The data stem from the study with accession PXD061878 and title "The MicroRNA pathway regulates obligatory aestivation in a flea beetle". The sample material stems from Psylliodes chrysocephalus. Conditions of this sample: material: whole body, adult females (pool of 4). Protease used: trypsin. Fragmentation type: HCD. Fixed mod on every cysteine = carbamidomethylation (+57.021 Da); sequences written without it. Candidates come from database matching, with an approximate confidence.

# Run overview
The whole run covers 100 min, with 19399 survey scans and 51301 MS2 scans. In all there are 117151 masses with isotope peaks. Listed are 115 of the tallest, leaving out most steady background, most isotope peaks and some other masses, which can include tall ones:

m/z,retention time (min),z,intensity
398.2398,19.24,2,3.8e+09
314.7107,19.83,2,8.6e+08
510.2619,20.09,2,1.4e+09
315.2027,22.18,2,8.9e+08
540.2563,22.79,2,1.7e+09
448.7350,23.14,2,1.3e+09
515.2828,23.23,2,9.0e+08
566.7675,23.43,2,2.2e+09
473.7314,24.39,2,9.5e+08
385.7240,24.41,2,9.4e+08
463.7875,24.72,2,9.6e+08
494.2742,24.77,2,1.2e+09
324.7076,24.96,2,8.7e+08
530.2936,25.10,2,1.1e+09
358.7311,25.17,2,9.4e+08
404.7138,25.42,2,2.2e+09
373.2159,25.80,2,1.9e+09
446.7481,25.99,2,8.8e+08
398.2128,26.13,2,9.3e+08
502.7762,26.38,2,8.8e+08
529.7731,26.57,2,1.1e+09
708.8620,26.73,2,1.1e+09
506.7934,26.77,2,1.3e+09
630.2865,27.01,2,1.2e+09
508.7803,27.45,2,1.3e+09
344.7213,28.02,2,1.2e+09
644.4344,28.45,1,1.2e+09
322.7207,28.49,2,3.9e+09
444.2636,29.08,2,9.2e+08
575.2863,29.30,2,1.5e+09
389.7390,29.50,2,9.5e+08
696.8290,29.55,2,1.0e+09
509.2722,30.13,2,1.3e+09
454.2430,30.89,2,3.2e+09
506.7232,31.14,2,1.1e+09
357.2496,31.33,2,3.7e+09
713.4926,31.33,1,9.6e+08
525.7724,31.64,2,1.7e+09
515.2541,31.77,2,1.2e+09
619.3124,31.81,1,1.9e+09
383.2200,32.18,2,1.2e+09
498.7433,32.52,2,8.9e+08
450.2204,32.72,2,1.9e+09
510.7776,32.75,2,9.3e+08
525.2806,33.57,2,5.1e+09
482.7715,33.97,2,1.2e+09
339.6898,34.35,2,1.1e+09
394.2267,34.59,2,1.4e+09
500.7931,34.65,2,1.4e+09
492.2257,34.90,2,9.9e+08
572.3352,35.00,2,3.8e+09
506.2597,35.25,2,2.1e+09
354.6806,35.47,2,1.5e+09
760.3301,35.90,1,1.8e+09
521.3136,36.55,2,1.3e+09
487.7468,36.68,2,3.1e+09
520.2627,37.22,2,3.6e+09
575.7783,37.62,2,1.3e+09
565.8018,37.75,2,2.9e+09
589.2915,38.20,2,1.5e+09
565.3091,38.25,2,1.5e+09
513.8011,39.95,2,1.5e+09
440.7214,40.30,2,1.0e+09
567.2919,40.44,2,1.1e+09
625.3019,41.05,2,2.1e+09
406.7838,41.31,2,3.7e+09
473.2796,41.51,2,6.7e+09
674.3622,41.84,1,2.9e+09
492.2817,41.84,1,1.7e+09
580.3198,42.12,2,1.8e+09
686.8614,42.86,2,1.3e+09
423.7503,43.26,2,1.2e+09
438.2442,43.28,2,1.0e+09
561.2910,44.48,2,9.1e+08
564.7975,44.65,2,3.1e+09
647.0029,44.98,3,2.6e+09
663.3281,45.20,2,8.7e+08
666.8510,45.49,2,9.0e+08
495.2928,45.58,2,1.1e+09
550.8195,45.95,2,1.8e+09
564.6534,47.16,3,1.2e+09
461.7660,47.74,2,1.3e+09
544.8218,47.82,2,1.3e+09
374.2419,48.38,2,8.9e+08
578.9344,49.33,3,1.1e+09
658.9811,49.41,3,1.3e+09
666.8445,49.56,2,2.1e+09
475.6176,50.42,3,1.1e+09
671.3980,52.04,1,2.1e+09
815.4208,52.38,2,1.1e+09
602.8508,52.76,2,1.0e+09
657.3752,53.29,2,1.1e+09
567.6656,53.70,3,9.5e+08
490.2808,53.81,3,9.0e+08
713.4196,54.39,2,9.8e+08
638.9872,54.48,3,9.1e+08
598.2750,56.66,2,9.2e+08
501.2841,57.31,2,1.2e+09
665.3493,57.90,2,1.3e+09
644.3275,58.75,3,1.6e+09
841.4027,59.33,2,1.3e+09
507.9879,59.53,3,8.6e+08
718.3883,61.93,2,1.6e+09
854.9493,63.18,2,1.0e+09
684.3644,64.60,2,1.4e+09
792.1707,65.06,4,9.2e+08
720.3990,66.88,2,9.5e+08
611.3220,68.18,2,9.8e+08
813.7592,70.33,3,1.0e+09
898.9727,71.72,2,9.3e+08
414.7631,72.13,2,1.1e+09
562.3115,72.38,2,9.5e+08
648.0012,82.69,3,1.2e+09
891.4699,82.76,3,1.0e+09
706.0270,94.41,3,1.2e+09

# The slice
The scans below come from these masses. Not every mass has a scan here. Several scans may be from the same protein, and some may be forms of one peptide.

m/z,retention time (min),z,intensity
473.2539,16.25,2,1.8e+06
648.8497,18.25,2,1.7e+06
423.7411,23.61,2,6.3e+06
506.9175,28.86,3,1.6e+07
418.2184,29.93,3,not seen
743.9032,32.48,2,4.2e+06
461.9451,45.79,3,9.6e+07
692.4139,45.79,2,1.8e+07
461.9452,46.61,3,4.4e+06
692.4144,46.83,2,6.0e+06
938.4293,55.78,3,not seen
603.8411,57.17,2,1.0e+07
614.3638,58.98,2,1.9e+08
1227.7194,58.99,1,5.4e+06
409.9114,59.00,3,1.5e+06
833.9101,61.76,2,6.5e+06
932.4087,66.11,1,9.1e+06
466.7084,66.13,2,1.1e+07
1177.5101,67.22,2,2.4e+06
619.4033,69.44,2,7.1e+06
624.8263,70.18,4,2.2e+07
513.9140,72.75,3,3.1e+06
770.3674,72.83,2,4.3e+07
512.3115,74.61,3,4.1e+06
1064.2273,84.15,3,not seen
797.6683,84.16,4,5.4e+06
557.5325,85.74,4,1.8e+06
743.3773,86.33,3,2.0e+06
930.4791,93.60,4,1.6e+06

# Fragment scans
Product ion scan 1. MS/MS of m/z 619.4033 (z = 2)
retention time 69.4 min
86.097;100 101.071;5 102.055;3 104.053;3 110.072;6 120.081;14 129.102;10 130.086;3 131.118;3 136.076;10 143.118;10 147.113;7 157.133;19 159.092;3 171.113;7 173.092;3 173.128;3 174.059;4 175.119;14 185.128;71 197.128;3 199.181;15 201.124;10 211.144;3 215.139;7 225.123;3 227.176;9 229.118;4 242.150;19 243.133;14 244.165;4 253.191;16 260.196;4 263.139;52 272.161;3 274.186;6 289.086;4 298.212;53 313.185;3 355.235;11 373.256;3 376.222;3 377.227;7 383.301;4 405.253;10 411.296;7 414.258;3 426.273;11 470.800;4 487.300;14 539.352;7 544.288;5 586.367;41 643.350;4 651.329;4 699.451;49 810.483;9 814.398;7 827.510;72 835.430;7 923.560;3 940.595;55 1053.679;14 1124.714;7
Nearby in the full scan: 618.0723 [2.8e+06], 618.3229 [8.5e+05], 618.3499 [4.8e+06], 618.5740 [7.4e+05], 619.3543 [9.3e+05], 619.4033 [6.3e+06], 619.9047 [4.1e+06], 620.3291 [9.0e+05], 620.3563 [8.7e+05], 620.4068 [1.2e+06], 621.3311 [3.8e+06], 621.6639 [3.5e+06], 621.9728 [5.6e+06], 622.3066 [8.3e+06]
Ions assigned: y1 = 175.119, y2 = 274.186, y3 = 373.256, y4 = 487.300, y5 = 586.367, y6 = 699.451, y7 = 827.510, y7++ = 414.258, y8 = 940.595, y8++ = 470.800, y9 = 1053.679, y10 = 1124.714, b2 = 185.128, b3 = 298.212, b4 = 411.296, b5 = 539.352, y7-NH3 = 810.483, y8-NH3 = 923.560, a2 = 157.133, a4 = 383.301, internal IL-CO = 199.181, internal IL = 227.176, internal LQ = 242.150, internal VNV = 313.185, internal ILQ = 355.235, internal AILQ = 426.273, Imm-L/I = 86.097, Imm-Q = 101.071
Matches:
1) IAILQIVNVVR (secure, 99%)
Protein: Uncharacterized protein (PSYICH_LOCUS1471, A0A9P0G809)

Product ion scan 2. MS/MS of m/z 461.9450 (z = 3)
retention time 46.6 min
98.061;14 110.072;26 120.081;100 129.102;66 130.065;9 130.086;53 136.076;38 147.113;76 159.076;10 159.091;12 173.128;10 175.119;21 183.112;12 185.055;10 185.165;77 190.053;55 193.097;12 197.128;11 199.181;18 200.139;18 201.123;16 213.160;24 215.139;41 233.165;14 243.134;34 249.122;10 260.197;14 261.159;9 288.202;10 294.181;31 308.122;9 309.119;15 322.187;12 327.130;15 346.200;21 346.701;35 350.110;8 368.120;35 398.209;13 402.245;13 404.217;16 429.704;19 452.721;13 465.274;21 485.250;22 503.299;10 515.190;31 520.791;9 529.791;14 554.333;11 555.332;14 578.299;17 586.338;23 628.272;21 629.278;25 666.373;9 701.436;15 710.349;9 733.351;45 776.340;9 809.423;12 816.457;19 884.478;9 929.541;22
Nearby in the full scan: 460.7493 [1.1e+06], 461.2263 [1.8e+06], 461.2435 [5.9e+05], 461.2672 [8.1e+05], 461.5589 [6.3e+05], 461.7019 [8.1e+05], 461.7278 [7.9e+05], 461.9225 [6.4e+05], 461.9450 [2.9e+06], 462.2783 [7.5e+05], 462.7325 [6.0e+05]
Ions assigned: y1 = 175.119, y6 = 701.436, y7 = 816.457, y8 = 929.541, y8++ = 465.274, y9++ = 529.791, y10++ = 586.338, b2 = 213.160, y9-H2O++ = 520.791, a2 = 185.165
Matches:
1) LVLELDGELVKR (secure, 99%)
Protein: Complex I-49kD (PSYICH_LOCUS192, A0A9P0CHT5)

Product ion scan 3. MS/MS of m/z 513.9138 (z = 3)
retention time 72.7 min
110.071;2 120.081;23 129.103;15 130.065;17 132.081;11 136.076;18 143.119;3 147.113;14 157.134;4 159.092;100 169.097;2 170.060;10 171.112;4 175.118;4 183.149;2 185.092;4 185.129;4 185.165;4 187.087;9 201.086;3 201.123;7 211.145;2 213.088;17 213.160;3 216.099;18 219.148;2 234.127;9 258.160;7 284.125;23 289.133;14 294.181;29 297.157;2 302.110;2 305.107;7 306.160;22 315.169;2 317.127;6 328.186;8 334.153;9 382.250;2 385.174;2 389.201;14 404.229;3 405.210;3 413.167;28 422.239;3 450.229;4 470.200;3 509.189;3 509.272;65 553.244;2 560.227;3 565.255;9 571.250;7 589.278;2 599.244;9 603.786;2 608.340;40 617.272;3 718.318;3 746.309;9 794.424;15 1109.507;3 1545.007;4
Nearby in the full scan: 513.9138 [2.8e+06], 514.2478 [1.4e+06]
Ions assigned: y1 = 147.113, y2 = 294.181, y3 = 422.239, y4 = 509.272, y5 = 608.340, y6 = 794.424, y9 = 1109.507, y10++ = 603.786, b2 = 334.153, b5 = 617.272, b6 = 746.309, y1-H2O = 129.103, y3-H2O = 404.229, y3-NH3 = 405.210, y6-NH3++ = 389.201, a2 = 306.160, a5 = 589.278, a6 = 718.318, internal PD-CO = 185.092, internal AE = 201.086, internal PD = 213.088, internal SQ = 216.099, internal PDA = 284.125, internal VSQ-H2O = 297.157, internal VSQ = 315.169, internal PDAE = 413.167, internal PDAEW = 599.244, Imm-F = 120.081, Imm-W = 159.092
Matches:
1) WFPDAEWVSQFK (secure, 99%)
Protein: Complex I-49kD (PSYICH_LOCUS192, A0A9P0CHT5)

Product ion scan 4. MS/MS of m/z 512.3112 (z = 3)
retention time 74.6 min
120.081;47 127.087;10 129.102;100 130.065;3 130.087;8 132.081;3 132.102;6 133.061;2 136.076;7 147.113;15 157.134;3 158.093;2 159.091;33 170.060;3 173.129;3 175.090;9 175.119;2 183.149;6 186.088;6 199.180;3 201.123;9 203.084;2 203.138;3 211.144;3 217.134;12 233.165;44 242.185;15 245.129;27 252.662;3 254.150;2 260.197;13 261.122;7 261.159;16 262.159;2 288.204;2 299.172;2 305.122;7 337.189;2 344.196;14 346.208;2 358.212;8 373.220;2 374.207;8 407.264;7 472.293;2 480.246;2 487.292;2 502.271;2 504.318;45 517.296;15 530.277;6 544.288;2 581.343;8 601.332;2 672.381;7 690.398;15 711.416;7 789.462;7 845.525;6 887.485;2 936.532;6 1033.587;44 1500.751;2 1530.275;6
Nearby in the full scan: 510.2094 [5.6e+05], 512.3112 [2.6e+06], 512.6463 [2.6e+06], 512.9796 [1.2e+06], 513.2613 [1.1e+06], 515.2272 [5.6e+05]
Ions assigned: y1 = 147.113, y2 = 260.197, y3 = 407.264, y4 = 504.318, y4++ = 252.662, y5 = 690.398, y6 = 789.462, y7 = 936.532, y8 = 1033.587, y8++ = 517.296, y9++ = 581.343, y11++ = 711.416, b2 = 261.159, b7 = 845.525, y1-H2O = 129.102, y1-NH3 = 130.087, y2-H2O = 242.185, y4-NH3 = 487.292, y5-NH3++ = 337.189, a2 = 233.165, internal PF-CO = 217.134, internal PF = 245.129, internal PFV = 344.196, internal PFI = 358.212, internal KPF = 373.220, internal KPFV = 472.293, internal PFVW = 530.277, internal WPFI = 544.288, Imm-F = 120.081, Imm-W = 159.091
Matches:
1) IFLKPFVWPFIK (secure, 99%)
Protein: NADP-retinol dehydrogenase (PSYICH_LOCUS9670, A0A9P0CXN2)

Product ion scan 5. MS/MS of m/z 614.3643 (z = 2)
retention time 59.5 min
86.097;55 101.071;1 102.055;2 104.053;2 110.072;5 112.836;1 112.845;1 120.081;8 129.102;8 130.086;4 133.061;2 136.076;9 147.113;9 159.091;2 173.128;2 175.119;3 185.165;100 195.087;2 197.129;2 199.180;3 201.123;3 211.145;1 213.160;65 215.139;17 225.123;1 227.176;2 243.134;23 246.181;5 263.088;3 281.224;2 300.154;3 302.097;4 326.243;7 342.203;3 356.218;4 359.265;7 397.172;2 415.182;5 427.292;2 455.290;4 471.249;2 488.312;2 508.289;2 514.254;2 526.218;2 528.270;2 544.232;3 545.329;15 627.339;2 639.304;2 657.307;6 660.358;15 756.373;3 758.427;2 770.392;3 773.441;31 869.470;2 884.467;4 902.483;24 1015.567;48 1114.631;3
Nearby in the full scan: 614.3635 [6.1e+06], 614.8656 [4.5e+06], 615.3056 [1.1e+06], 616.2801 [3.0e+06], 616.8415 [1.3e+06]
Against scan 2, this peptide measures about 156.10 Da lighter. Shared peaks include that scan's b2. Moved by the same mass, divided by the ion's charge: that scan's y6 to 545.329 (y5 here), y7 to 660.358 (y6 here), y8 to 773.441 (y7 here), y10++ to 508.289 (y9++ here).
Ions assigned: y1 = 147.113, y2 = 246.181, y3 = 359.265, y4 = 488.312, y5 = 545.329, y6 = 660.358, y7 = 773.441, y8 = 902.483, y9 = 1015.567, y9++ = 508.289, y10 = 1114.631, b2 = 213.160, b3 = 326.243, b4 = 455.290, b8 = 869.470, y1-H2O = 129.102, y1-NH3 = 130.086, y8-H2O = 884.467, a2 = 185.165, a4 = 427.292, internal LE-CO = 215.139, internal LE-H2O = 225.123, internal LE = 243.134, internal GEL = 300.154, internal DGE = 302.097, internal VLE = 342.203, internal LEL = 356.218, internal ELDG = 415.182, internal LELD = 471.249, Imm-L/I = 86.097, Imm-E = 102.055
Matches:
1) LVLELDGELVK (secure, 99%)
Protein: Complex I-49kD (PSYICH_LOCUS192, A0A9P0CHT5)

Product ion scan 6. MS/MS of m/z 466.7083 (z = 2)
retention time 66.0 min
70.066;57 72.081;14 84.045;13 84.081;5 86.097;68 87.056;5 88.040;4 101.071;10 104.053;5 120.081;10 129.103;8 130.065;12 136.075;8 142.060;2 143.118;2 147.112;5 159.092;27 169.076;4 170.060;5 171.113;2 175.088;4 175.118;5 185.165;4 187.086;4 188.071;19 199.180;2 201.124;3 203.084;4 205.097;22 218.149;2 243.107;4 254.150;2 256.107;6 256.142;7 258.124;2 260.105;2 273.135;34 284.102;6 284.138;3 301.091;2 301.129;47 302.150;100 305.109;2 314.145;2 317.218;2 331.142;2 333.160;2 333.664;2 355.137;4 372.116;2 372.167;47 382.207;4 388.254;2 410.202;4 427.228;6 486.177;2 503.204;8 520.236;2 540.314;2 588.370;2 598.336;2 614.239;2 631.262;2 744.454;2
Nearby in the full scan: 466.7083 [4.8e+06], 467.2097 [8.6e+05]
Ions assigned: y1 = 205.097, y2 = 302.150, b2 = 301.129, b3 = 372.167, b4 = 503.204, b5 = 631.262, y1-H2O = 187.086, y2-H2O = 284.138, b2-NH3 = 284.102, b3-NH3 = 355.137, b4-NH3 = 486.177, b5-NH3 = 614.239, a1 = 87.056, a2 = 273.135, internal AM-CO = 175.088, internal AM = 203.084, internal WA = 258.124, internal MQ = 260.105, internal AMQ = 331.142, Imm-P = 70.066, Imm-Q-NH3 = 84.045, Imm-Q = 101.071, Imm-M = 104.053, Imm-W = 159.092
Matches:
1) NWAMQPW (probable, 95%)
Protein: Complex I-49kD (PSYICH_LOCUS192, A0A9P0CHT5)

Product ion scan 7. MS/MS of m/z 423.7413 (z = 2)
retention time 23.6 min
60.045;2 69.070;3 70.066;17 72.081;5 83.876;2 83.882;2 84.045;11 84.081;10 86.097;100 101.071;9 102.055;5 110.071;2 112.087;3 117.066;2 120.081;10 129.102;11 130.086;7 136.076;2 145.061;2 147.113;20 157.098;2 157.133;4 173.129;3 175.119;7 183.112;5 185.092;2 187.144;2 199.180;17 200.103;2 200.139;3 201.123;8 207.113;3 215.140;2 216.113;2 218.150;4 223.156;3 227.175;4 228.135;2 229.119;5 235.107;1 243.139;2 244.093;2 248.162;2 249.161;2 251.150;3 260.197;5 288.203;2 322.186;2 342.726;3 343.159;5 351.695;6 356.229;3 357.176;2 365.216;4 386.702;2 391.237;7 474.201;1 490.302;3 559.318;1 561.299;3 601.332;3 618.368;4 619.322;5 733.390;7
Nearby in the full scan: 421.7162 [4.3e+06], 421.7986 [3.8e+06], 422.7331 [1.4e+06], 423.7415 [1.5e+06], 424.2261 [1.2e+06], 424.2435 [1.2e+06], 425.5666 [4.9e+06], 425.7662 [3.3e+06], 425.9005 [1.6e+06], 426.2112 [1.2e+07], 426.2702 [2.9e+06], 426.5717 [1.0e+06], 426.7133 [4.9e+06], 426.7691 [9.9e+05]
Ions assigned: y1 = 147.113, y2 = 260.197, y3 = 391.237, y4 = 490.302, y5 = 618.368, y6 = 733.390, b2 = 229.119, b3 = 357.176, y1-H2O = 129.102, y1-NH3 = 130.086, y5-NH3 = 601.332, a2 = 201.123, internal QV-CO = 200.139, internal QV = 228.135, internal DQ = 244.093, internal DQV = 343.159, internal DQVM = 474.201, Imm-V = 72.081, Imm-Q-NH3 = 84.045, Imm-K-NH3 = 84.081, Imm-L/I = 86.097, Imm-Q = 101.071
Matches:
1) IDQVMIK (secure, 99%)
Protein: Uncharacterized protein (PSYICH_LOCUS1471, A0A9P0G809)

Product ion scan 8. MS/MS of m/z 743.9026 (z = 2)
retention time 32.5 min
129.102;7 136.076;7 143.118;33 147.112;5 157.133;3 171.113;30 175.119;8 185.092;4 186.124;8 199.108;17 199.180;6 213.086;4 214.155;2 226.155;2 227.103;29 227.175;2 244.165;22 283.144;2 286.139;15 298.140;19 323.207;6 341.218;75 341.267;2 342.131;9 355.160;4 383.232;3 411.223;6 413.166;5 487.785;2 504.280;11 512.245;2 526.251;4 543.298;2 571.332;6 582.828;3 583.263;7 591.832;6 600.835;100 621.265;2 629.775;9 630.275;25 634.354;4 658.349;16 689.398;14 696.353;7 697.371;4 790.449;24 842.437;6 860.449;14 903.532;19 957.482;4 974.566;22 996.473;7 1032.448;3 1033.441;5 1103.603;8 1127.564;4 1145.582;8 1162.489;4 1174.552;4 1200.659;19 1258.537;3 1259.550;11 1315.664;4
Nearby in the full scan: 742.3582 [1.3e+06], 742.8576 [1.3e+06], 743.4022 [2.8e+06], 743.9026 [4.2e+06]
Ions assigned: none
Matches: unidentified

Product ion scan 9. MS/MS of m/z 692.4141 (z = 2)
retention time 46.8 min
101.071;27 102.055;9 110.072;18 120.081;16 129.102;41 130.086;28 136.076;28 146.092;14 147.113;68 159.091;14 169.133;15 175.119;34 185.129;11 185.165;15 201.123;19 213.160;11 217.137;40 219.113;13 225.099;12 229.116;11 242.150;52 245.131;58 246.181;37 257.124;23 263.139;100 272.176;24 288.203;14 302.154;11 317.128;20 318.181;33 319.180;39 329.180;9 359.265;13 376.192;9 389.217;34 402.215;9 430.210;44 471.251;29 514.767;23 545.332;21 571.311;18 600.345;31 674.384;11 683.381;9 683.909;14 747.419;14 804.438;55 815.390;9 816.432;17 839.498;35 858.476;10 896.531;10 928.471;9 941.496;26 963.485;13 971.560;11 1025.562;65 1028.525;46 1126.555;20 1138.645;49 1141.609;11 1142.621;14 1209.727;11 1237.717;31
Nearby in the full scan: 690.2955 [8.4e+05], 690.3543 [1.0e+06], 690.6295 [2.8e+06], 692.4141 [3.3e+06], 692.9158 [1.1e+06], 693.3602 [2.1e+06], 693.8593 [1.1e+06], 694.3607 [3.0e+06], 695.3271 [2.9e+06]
Relative to scan 5, the neutral mass is about 156.10 Da heavier. The peaks in common include that scan's y1, y2, y3 and y5. Shifted by that mass: scan 5's b8 to 1025.562 (b9 here).
Ions assigned: y1 = 147.113, y2 = 246.181, y3 = 359.265, y5 = 545.332, b7 = 839.498, b9 = 1025.562, b10 = 1138.645, b11 = 1237.717, y1-H2O = 129.102, y1-NH3 = 130.086, a11 = 1209.727, Imm-E = 102.055
Matches:
1) RLVLELDGELVK (probable, 85%)
2) another sequence or form (outside chance, 15%)
Protein: Complex I-49kD (PSYICH_LOCUS192, A0A9P0CHT5)

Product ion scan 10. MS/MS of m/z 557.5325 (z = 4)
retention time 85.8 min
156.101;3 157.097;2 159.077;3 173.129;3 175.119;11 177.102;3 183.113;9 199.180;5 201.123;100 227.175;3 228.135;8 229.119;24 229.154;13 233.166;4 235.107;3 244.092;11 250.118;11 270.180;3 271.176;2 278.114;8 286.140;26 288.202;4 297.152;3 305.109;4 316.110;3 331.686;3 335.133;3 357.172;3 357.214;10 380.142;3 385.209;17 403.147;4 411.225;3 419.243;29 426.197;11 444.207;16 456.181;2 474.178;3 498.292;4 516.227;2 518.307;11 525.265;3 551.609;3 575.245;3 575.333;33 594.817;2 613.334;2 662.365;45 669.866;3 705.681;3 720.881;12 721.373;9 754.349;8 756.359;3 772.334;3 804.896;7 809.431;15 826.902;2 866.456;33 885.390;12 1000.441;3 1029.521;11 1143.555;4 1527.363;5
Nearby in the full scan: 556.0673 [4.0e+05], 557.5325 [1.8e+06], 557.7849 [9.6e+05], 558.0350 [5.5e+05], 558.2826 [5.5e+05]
Ions assigned: y1 = 175.119, y2 = 288.202, y3 = 419.243, y4 = 518.307, y5 = 575.333, y6 = 662.365, y6++ = 331.686, y7 = 809.431, y8 = 866.456, y9 = 1029.521, y10 = 1143.555, b2 = 229.119, b3 = 286.140, b4 = 385.209, b5 = 498.292, y2-NH3 = 271.176, a2 = 201.123, a4 = 357.214, internal GV = 157.097, internal SA = 159.077, internal LN = 228.135, internal FS = 235.107, internal NY-CO = 250.118, internal IGV = 270.180, internal NY = 278.114, internal NYG = 335.133, internal SAED = 403.147
Matches:
1) DIGVISAEDALNYGFSGVMLR (secure, 99%)
Protein: Complex I-49kD (PSYICH_LOCUS192, A0A9P0CHT5)

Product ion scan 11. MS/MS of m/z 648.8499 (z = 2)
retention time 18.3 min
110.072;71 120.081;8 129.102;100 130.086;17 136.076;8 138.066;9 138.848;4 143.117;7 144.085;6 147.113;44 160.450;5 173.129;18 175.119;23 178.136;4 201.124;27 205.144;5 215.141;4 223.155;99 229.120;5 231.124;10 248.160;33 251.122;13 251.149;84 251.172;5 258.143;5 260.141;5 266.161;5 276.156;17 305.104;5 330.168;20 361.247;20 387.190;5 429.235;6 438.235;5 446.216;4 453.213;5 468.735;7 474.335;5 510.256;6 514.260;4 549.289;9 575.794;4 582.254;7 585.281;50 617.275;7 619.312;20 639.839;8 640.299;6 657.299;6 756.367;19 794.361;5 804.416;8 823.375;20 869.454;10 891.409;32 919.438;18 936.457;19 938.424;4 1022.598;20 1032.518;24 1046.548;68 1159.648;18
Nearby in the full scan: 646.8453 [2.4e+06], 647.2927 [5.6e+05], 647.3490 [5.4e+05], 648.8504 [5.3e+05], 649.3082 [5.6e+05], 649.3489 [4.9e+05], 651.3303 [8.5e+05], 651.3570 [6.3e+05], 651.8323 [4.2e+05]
Ions assigned: y1 = 147.113, y2 = 248.160, y3 = 361.247, y4 = 474.335, y9 = 1046.548, y10 = 1159.648, b2 = 251.149, b4 = 453.213, b7 = 823.375, b8 = 936.457, b8++ = 468.735, b10++ = 575.794, y1-H2O = 129.102, y1-NH3 = 130.086, b8-NH3 = 919.438, b9-NH3 = 1032.518, a2 = 223.155, precursor-H2O++ = 639.839, internal LT = 215.141, Imm-H = 110.072
Matches:
1) HISDNQQLLTK (secure, 99%)
Protein: Uncharacterized protein (PSYICH_LOCUS1471, A0A9P0G809)
Likely interfering peptide: SLEVIHGANTEK (2+), giving b2 = 201.124, y2 = 276.156, b3 = 330.168, b4 = 429.235, y6 = 619.312, y7 = 756.367, y8 = 869.454

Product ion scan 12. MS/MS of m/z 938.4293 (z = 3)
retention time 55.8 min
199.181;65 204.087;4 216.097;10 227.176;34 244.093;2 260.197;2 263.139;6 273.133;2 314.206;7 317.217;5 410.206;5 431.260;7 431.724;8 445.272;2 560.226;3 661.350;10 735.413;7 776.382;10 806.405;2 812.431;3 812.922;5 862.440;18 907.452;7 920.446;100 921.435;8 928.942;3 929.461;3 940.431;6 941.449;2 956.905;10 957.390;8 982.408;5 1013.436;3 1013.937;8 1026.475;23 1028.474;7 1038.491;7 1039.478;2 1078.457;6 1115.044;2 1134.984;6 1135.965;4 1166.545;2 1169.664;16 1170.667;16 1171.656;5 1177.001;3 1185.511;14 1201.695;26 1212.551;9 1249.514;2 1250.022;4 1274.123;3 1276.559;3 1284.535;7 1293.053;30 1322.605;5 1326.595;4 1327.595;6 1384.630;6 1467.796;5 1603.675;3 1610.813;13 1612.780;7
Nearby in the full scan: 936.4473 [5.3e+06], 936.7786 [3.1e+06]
Ions assigned: none
Matches: not identified

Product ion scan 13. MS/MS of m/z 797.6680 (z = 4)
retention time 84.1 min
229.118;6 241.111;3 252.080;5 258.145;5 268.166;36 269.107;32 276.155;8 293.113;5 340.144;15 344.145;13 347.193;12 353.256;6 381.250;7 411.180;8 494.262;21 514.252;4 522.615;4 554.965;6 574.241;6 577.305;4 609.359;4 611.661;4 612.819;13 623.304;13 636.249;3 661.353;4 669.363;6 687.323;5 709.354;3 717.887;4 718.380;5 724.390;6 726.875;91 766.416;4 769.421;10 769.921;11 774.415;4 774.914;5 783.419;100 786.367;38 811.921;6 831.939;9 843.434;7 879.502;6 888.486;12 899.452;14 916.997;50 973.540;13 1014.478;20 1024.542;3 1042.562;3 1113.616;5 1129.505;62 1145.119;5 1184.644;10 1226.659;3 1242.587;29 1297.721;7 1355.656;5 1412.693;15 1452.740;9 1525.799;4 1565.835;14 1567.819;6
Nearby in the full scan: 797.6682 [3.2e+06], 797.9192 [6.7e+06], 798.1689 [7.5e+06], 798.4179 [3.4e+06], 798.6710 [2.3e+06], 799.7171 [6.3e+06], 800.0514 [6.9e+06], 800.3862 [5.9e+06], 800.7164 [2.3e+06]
Ions assigned: y2 = 276.155, y3 = 347.193, y4 = 494.262, y5 = 623.304, y6 = 786.367, y7 = 899.452, y8 = 1014.478, y9 = 1129.505, y10 = 1242.587, y12 = 1412.693, y14++ = 811.921, b2 = 269.107, b3 = 340.144, b4 = 411.180, b5 = 574.241, b6 = 687.323, b7 = 843.434, b11++ = 577.305, b12++ = 612.819, b13++ = 669.363, b14 = 1452.740, b14++ = 726.875, b15 = 1565.835, b15++ = 783.419, b15+++ = 522.615, b16++ = 831.939, b16+++ = 554.965, b17++ = 888.486, b18++ = 916.997, b18+++ = 611.661, b19++ = 973.540, b22++ = 1145.119, y2-H2O = 258.145, b15-H2O++ = 774.415, a2 = 241.111, internal LD = 229.118, internal PLG = 268.166, internal YE = 293.113, internal LDD = 344.145, internal LPLG = 381.250, internal PLGLLD = 609.359, b15-H2O++ isotope = 774.914
Matches:
1) MHAAYIRPGGVALDLPLGLLDDIYEFAEK (secure, 99%)
Protein: Complex I-49kD (PSYICH_LOCUS192, A0A9P0CHT5)

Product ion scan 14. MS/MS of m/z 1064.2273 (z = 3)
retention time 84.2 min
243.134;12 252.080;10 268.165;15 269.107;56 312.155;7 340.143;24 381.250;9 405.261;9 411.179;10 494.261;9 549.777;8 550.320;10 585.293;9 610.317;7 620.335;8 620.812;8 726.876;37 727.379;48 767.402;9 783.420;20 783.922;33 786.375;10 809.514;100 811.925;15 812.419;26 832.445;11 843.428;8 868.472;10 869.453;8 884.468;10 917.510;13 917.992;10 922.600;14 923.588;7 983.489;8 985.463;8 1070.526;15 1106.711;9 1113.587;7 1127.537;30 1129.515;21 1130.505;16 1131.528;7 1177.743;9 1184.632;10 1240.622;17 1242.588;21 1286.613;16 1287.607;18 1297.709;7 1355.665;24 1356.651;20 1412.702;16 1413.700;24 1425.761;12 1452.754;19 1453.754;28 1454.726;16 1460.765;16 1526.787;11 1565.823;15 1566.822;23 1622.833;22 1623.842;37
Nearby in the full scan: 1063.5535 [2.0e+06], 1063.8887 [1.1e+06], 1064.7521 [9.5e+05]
Ions assigned: y4 = 494.261, y5++ = 312.155, y6 = 786.375, y9 = 1129.515, y10 = 1242.588, y11 = 1355.665, y12 = 1412.702, y14 = 1622.833, y14++ = 811.925, y15++ = 868.472, b2 = 269.107, b3 = 340.143, b4 = 411.179, b7 = 843.428, b14 = 1452.754, b14++ = 726.876, b15 = 1565.823, b15++ = 783.420, internal PLG = 268.165, internal LPLG = 381.250, b14++ isotope = 727.379, b15++ isotope = 783.922, y12 isotope = 1413.700, b14 isotope = 1453.754, b15 isotope = 1566.822, y14 isotope = 1623.842
Matches:
1) MHAAYIRPGGVALDLPLGLLDDIYEFAEK with an M+3 precursor (probable, 90%)
Protein: Complex I-49kD (PSYICH_LOCUS192, A0A9P0CHT5)

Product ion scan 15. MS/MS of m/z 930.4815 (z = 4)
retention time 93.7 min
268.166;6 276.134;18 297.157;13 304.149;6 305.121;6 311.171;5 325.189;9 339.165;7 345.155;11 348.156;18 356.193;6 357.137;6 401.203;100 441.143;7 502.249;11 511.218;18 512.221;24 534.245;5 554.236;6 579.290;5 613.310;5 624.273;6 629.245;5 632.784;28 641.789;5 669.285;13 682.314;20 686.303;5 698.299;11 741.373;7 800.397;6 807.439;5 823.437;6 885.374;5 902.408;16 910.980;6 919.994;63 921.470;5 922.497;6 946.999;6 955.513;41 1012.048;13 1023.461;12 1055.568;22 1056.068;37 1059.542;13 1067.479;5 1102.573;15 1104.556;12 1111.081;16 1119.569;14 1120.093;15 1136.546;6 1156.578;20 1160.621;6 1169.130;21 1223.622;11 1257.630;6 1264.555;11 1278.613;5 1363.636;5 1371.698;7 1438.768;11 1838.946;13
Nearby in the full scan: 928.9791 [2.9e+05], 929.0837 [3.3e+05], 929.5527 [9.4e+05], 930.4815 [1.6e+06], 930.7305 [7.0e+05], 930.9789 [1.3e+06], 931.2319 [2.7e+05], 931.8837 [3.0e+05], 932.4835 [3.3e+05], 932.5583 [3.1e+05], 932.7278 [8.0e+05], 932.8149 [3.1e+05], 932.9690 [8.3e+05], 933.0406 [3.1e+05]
Ions assigned: none
Matches: unidentified

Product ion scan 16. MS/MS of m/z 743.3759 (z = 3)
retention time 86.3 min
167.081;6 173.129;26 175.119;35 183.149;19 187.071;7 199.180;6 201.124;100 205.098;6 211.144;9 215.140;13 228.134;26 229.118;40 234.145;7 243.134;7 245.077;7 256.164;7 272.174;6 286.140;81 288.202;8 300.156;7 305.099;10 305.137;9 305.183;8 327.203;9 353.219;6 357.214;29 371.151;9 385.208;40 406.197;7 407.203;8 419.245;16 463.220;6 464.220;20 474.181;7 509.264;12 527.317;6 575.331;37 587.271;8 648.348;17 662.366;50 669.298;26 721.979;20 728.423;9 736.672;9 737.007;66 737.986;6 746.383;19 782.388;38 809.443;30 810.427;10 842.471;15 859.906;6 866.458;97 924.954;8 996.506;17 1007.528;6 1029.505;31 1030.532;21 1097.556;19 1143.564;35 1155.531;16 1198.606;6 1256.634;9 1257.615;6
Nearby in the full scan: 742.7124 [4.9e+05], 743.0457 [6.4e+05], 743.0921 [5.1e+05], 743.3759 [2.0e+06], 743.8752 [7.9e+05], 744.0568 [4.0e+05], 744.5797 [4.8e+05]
Ions assigned: y1 = 175.119, y2 = 288.202, y3 = 419.245, y5 = 575.331, y6 = 662.366, y7 = 809.443, y8 = 866.458, y9 = 1029.505, y10 = 1143.564, y11 = 1256.634, b2 = 229.118, b3 = 286.140, b4 = 385.208, b12 = 1198.606, a2 = 201.124, a4 = 357.214, internal DA = 187.071, internal GF = 205.098, internal LN = 228.134, internal ED = 245.077, internal DAL = 300.156
Matches:
1) DIGVISAEDALNYGFSGVMLR with an M+1 precursor (secure, 99%)
Protein: Complex I-49kD (PSYICH_LOCUS192, A0A9P0CHT5)

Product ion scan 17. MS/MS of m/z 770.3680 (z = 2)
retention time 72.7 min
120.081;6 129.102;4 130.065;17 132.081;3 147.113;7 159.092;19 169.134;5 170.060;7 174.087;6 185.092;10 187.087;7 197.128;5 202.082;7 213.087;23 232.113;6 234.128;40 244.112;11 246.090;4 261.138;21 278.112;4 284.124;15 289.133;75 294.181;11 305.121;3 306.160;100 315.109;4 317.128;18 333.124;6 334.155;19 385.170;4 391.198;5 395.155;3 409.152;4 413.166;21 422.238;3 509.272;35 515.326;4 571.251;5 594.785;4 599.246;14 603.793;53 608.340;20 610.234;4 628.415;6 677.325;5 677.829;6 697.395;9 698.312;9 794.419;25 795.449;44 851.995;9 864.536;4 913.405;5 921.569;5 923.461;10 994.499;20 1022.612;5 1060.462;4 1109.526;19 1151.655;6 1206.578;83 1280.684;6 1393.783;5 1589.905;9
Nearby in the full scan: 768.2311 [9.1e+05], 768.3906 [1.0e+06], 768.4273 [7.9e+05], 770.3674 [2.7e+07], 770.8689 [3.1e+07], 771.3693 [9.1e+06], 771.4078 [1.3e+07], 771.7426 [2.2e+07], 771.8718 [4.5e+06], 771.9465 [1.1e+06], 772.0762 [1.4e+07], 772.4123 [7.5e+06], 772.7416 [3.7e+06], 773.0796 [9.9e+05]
The same neutral mass as scan 3, in a different charge state and at about the same time. Recurring here: scan 3's y1, y2, y3, y4, y5, y6, y9 and y10++.
Ions assigned: y1 = 147.113, y2 = 294.181, y3 = 422.238, y4 = 509.272, y5 = 608.340, y6 = 794.419, y7 = 923.461, y8 = 994.499, y9 = 1109.526, y10 = 1206.578, y10++ = 603.793, y11++ = 677.325, b2 = 334.155, y1-H2O = 129.102, y10-H2O++ = 594.785, a2 = 306.160, internal PD-CO = 185.092, internal PD = 213.087, internal PDA = 284.124, internal PDAE = 413.166, internal PDAEW = 599.246, internal PDAEWV = 698.312, Imm-F = 120.081, Imm-W = 159.092, y11++ isotope = 677.829
Matches:
1) WFPDAEWVSQFK (secure, 99%)
Protein: Complex I-49kD (PSYICH_LOCUS192, A0A9P0CHT5)

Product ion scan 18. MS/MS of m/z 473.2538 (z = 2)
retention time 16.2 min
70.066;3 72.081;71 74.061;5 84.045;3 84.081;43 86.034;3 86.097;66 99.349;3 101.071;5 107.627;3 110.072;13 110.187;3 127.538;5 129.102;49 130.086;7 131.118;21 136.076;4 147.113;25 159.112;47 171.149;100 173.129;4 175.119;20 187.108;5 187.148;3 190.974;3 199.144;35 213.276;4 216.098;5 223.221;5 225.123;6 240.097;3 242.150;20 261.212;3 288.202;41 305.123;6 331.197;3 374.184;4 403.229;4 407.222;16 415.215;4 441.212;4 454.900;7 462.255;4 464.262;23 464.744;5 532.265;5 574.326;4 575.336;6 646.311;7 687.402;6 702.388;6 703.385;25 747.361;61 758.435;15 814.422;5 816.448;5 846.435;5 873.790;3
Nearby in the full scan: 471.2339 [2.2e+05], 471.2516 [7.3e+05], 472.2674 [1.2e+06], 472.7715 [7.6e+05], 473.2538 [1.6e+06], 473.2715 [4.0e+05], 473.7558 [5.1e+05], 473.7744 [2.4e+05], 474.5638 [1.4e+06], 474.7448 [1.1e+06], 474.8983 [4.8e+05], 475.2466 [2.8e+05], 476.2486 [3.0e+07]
Ions assigned: y1 = 175.119, y2 = 288.202, y3 = 403.229, y5 = 646.311, y6 = 747.361, y6++ = 374.184, y7 = 846.435, b2 = 199.144, a2 = 171.149, precursor-NH3++ = 464.744, internal TN = 216.098, Imm-V = 72.081, Imm-T = 74.061, Imm-E-H2O = 84.045, Imm-L/I = 86.097
Matches:
1) VVTNEDIR (secure, 99%)
Protein: Uncharacterized protein (PSYICH_LOCUS1471, A0A9P0G809)

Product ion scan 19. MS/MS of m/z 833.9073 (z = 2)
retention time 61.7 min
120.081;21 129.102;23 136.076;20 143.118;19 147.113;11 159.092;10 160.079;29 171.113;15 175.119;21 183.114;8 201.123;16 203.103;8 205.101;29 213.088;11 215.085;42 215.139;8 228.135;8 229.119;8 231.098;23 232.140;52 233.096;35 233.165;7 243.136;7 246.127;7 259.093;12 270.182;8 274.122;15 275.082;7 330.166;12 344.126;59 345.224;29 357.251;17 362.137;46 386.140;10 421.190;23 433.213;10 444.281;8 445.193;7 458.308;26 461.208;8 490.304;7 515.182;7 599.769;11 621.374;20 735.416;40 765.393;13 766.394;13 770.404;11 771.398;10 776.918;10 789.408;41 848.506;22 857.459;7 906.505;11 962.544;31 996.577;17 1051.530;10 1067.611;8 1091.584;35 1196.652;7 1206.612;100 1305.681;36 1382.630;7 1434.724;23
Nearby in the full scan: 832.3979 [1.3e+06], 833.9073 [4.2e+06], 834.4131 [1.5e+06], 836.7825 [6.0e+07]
Ions assigned: y1 = 175.119, y2 = 232.140, y3 = 345.224, y4 = 458.308, y5 = 621.374, y6 = 735.416, y7 = 848.506, y8 = 962.544, y9 = 1091.584, y10 = 1206.612, y11 = 1305.681, y12 = 1434.724, b2 = 233.096, b3 = 362.137, b4 = 461.208, b2-H2O = 215.085, b3-H2O = 344.126, a2 = 205.101, a4 = 433.213, internal LG-CO = 143.118, internal LG = 171.113, internal EV-CO = 201.123, internal TE-CO = 203.103, internal TE-H2O = 213.088, internal NL = 228.135, internal EV = 229.119, internal TE = 231.098, internal TEV = 330.166, internal TEVD = 445.193, Imm-Y = 136.076
Matches:
1) MTEVDENLNYLLGR (secure, 99%)
Protein: Uncharacterized protein (PSYICH_LOCUS1471, A0A9P0G809)

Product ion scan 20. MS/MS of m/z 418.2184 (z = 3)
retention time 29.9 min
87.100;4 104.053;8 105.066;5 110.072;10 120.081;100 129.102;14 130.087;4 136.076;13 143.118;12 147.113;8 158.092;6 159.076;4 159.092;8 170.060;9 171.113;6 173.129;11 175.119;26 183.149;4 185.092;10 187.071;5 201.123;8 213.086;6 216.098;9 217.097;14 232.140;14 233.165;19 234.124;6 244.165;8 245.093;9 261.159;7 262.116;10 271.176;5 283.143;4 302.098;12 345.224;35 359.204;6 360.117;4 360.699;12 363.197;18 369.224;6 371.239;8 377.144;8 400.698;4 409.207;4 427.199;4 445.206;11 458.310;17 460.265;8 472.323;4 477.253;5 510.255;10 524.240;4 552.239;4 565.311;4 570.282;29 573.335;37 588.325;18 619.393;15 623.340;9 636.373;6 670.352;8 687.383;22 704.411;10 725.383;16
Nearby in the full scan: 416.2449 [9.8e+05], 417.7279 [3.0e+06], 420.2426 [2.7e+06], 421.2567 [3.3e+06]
Ions assigned: y1 = 175.119, y3 = 460.265, y4 = 588.325, y5 = 725.383, y5++ = 363.197, y7++ = 477.253, y9++ = 570.282, b2 = 171.113, y1-NH3 = 158.092, b5-H2O = 510.255, a2 = 143.118, internal GED = 302.098, Imm-H = 110.072, Imm-W = 159.092
Matches:
1) IGEDIHQVWR (secure, 99%)
Protein: Uncharacterized protein (PSYICH_LOCUS1471, A0A9P0G809)

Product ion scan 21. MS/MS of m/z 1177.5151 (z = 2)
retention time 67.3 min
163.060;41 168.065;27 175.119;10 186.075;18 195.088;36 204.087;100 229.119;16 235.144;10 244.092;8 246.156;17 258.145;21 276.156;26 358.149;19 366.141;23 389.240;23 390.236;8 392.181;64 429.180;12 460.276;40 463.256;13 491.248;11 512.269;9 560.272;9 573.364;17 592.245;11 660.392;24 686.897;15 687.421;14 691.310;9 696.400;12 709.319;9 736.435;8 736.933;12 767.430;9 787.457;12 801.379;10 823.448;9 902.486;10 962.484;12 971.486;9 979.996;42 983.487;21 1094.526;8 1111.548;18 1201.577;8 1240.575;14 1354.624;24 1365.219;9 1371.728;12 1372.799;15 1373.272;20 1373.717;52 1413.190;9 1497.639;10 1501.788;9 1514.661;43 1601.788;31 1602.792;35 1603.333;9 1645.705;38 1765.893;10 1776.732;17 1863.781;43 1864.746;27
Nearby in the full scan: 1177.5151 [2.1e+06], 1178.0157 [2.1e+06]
Ions assigned: y2 = 276.156, y3 = 389.240, y4 = 460.276, y5 = 573.364, y6 = 660.392, y7 = 823.448, y8 = 983.487, y9 = 1111.548, y10 = 1240.575, y11 = 1354.624, y12 = 1514.661, y13 = 1645.705, y14 = 1776.732, y15 = 1863.781, b2 = 229.119, b3 = 392.181, b4 = 491.248, b6 = 709.319, y2-H2O = 258.145, y9-NH3 = 1094.526, y12-NH3 = 1497.639, b5-H2O = 560.272, b6-H2O = 691.310, a4 = 463.256, internal NE = 244.092
Matches:
1) LDYVSMMCNEQCYSLAIEK (secure, 99%)
Protein: Complex I-49kD (PSYICH_LOCUS192, A0A9P0CHT5)

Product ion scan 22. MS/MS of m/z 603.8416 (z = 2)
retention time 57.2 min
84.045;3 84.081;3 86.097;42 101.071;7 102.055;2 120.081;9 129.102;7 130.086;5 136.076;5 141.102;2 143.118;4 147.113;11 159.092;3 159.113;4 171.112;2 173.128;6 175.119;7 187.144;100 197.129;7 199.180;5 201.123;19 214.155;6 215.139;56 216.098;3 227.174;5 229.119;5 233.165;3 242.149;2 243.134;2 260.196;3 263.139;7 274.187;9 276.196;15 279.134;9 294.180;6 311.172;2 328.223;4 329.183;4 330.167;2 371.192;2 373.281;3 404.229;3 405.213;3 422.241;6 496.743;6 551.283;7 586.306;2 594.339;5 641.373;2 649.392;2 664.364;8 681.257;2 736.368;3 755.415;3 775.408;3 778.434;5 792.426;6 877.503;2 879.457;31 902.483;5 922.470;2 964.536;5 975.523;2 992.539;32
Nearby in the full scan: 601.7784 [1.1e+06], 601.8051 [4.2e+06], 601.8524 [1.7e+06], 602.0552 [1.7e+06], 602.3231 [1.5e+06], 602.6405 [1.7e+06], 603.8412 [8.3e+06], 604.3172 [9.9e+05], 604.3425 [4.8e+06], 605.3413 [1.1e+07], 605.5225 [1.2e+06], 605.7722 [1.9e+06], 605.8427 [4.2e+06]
Ions assigned: y1 = 147.113, y2 = 294.180, y3 = 422.241, y4 = 551.283, y5 = 664.364, y6 = 792.426, y7 = 879.457, y8 = 992.539, b2 = 215.139, b3 = 328.223, y1-H2O = 129.102, y1-NH3 = 130.086, y3-H2O = 404.229, y3-NH3 = 405.213, y8-NH3 = 975.523, b2-H2O = 197.129, a2 = 187.144, internal LS-CO = 173.128, internal LL-CO = 199.180, internal LS = 201.123, internal QL-CO = 214.155, internal SQ = 216.098, internal LL = 227.174, internal QL = 242.149, internal LE = 243.134, internal LSQ-H2O = 311.172, internal LSQ = 329.183, internal QLE = 371.192, Imm-E-H2O = 84.045, Imm-K-NH3 = 84.081, Imm-L/I = 86.097, Imm-Q = 101.071, Imm-E = 102.055, Imm-F = 120.081
Matches:
1) TLLSQLEQFK (secure, 99%)
Protein: Dynactin subunit 2 (PSYICH_LOCUS235, A0A9P0CDM1)

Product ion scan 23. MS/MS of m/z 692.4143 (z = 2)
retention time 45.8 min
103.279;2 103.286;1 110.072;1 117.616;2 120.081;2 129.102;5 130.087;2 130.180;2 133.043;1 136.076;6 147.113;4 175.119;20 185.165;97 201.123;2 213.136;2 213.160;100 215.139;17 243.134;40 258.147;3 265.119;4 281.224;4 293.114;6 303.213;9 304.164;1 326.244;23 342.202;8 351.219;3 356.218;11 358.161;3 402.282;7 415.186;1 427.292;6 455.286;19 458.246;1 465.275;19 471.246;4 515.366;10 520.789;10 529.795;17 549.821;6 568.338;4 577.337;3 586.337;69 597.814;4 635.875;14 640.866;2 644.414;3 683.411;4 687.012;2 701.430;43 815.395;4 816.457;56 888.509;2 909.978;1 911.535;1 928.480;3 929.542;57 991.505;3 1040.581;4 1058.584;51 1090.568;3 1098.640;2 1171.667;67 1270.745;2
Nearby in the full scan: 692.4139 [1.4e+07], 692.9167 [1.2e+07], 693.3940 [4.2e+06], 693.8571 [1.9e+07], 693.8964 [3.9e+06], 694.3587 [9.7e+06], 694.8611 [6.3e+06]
The same neutral mass as scan 2, at another charge. Shared peaks include scan 2's b2, y1, y6, y7, y8, y8++, y9++ and y10++.
Ions assigned: y1 = 175.119, y2 = 303.213, y3 = 402.282, y4 = 515.366, y5 = 644.414, y6 = 701.430, y6++ = 351.219, y7 = 816.457, y8 = 929.542, y8++ = 465.275, y9 = 1058.584, y9++ = 529.795, y10 = 1171.667, y10++ = 586.337, y11 = 1270.745, y11++ = 635.875, b2 = 213.160, b3 = 326.244, b4 = 455.286, y8-H2O = 911.535, y9-H2O = 1040.581, y9-H2O++ = 520.789, y10-H2O++ = 577.337, a2 = 185.165, a4 = 427.292, precursor-H2O++ = 683.411, internal LE-CO = 215.139, internal LE = 243.134, internal VLE = 342.202, internal LEL = 356.218, internal ELD = 358.161, internal LELD = 471.246
Matches:
1) LVLELDGELVKR (secure, 99%)
Protein: Complex I-49kD (PSYICH_LOCUS192, A0A9P0CHT5)

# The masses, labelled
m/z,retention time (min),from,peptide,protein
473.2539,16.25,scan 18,VVTNEDIR,Uncharacterized protein (A0A9P0G809)
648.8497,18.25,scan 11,HISDNQQLLTK,Uncharacterized protein (A0A9P0G809)
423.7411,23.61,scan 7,IDQVMIK,Uncharacterized protein (A0A9P0G809)
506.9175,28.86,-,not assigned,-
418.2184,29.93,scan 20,IGEDIHQVWR,Uncharacterized protein (A0A9P0G809)
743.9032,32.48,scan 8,not assigned,-
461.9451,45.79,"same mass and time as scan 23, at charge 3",LVLELDGELVKR,Complex I-49kD (A0A9P0CHT5)
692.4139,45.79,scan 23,LVLELDGELVKR,Complex I-49kD (A0A9P0CHT5)
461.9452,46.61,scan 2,LVLELDGELVKR,Complex I-49kD (A0A9P0CHT5)
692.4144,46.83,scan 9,RLVLELDGELVK,Complex I-49kD (A0A9P0CHT5)
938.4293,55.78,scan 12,not assigned,-
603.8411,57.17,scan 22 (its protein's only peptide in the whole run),TLLSQLEQFK,Dynactin subunit 2 (A0A9P0CDM1) (rests on one peptide)
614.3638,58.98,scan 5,LVLELDGELVK,Complex I-49kD (A0A9P0CHT5)
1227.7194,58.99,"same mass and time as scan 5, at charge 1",LVLELDGELVK,Complex I-49kD (A0A9P0CHT5)
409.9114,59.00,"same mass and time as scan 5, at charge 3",LVLELDGELVK,Complex I-49kD (A0A9P0CHT5)
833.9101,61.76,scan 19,MTEVDENLNYLLGR,Uncharacterized protein (A0A9P0G809)
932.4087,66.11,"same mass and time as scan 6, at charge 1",NWAMQPW,Complex I-49kD (A0A9P0CHT5)
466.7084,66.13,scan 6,NWAMQPW,Complex I-49kD (A0A9P0CHT5)
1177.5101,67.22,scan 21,LDYVSMMCNEQCYSLAIEK,Complex I-49kD (A0A9P0CHT5)
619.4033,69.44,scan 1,IAILQIVNVVR,Uncharacterized protein (A0A9P0G809)
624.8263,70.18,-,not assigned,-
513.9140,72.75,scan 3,WFPDAEWVSQFK,Complex I-49kD (A0A9P0CHT5)
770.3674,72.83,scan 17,WFPDAEWVSQFK,Complex I-49kD (A0A9P0CHT5)
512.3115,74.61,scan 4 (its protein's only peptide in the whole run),IFLKPFVWPFIK,NADP-retinol dehydrogenase (A0A9P0CXN2) (rests on one peptide)
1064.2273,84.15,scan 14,MHAAYIRPGGVALDLPLGLLDDIYEFAEK with an M+3 precursor,Complex I-49kD (A0A9P0CHT5)
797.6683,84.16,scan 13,MHAAYIRPGGVALDLPLGLLDDIYEFAEK,Complex I-49kD (A0A9P0CHT5)
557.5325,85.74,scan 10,DIGVISAEDALNYGFSGVMLR,Complex I-49kD (A0A9P0CHT5)
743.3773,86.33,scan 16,DIGVISAEDALNYGFSGVMLR with an M+1 precursor,Complex I-49kD (A0A9P0CHT5)
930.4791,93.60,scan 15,not assigned,-

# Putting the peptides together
- Scans 1, 7, 11, 18, 19 and 20: 6 peptides of Uncharacterized protein (PSYICH_LOCUS1471, A0A9P0G809). These scans cover residues 21-39, 205-215, 535-541, 605-614 and 662-675 of its 727 residues.
- Scans 2, 3, 5, 6, 9, 10, 13, 14, 16, 17, 21 and 23: 8 peptides of Complex I-49kD (PSYICH_LOCUS192, A0A9P0CHT5). These scans cover residues 39-50, 62-68, 98-110, 141-159, 224-252 and 276-296 of its 465 residues.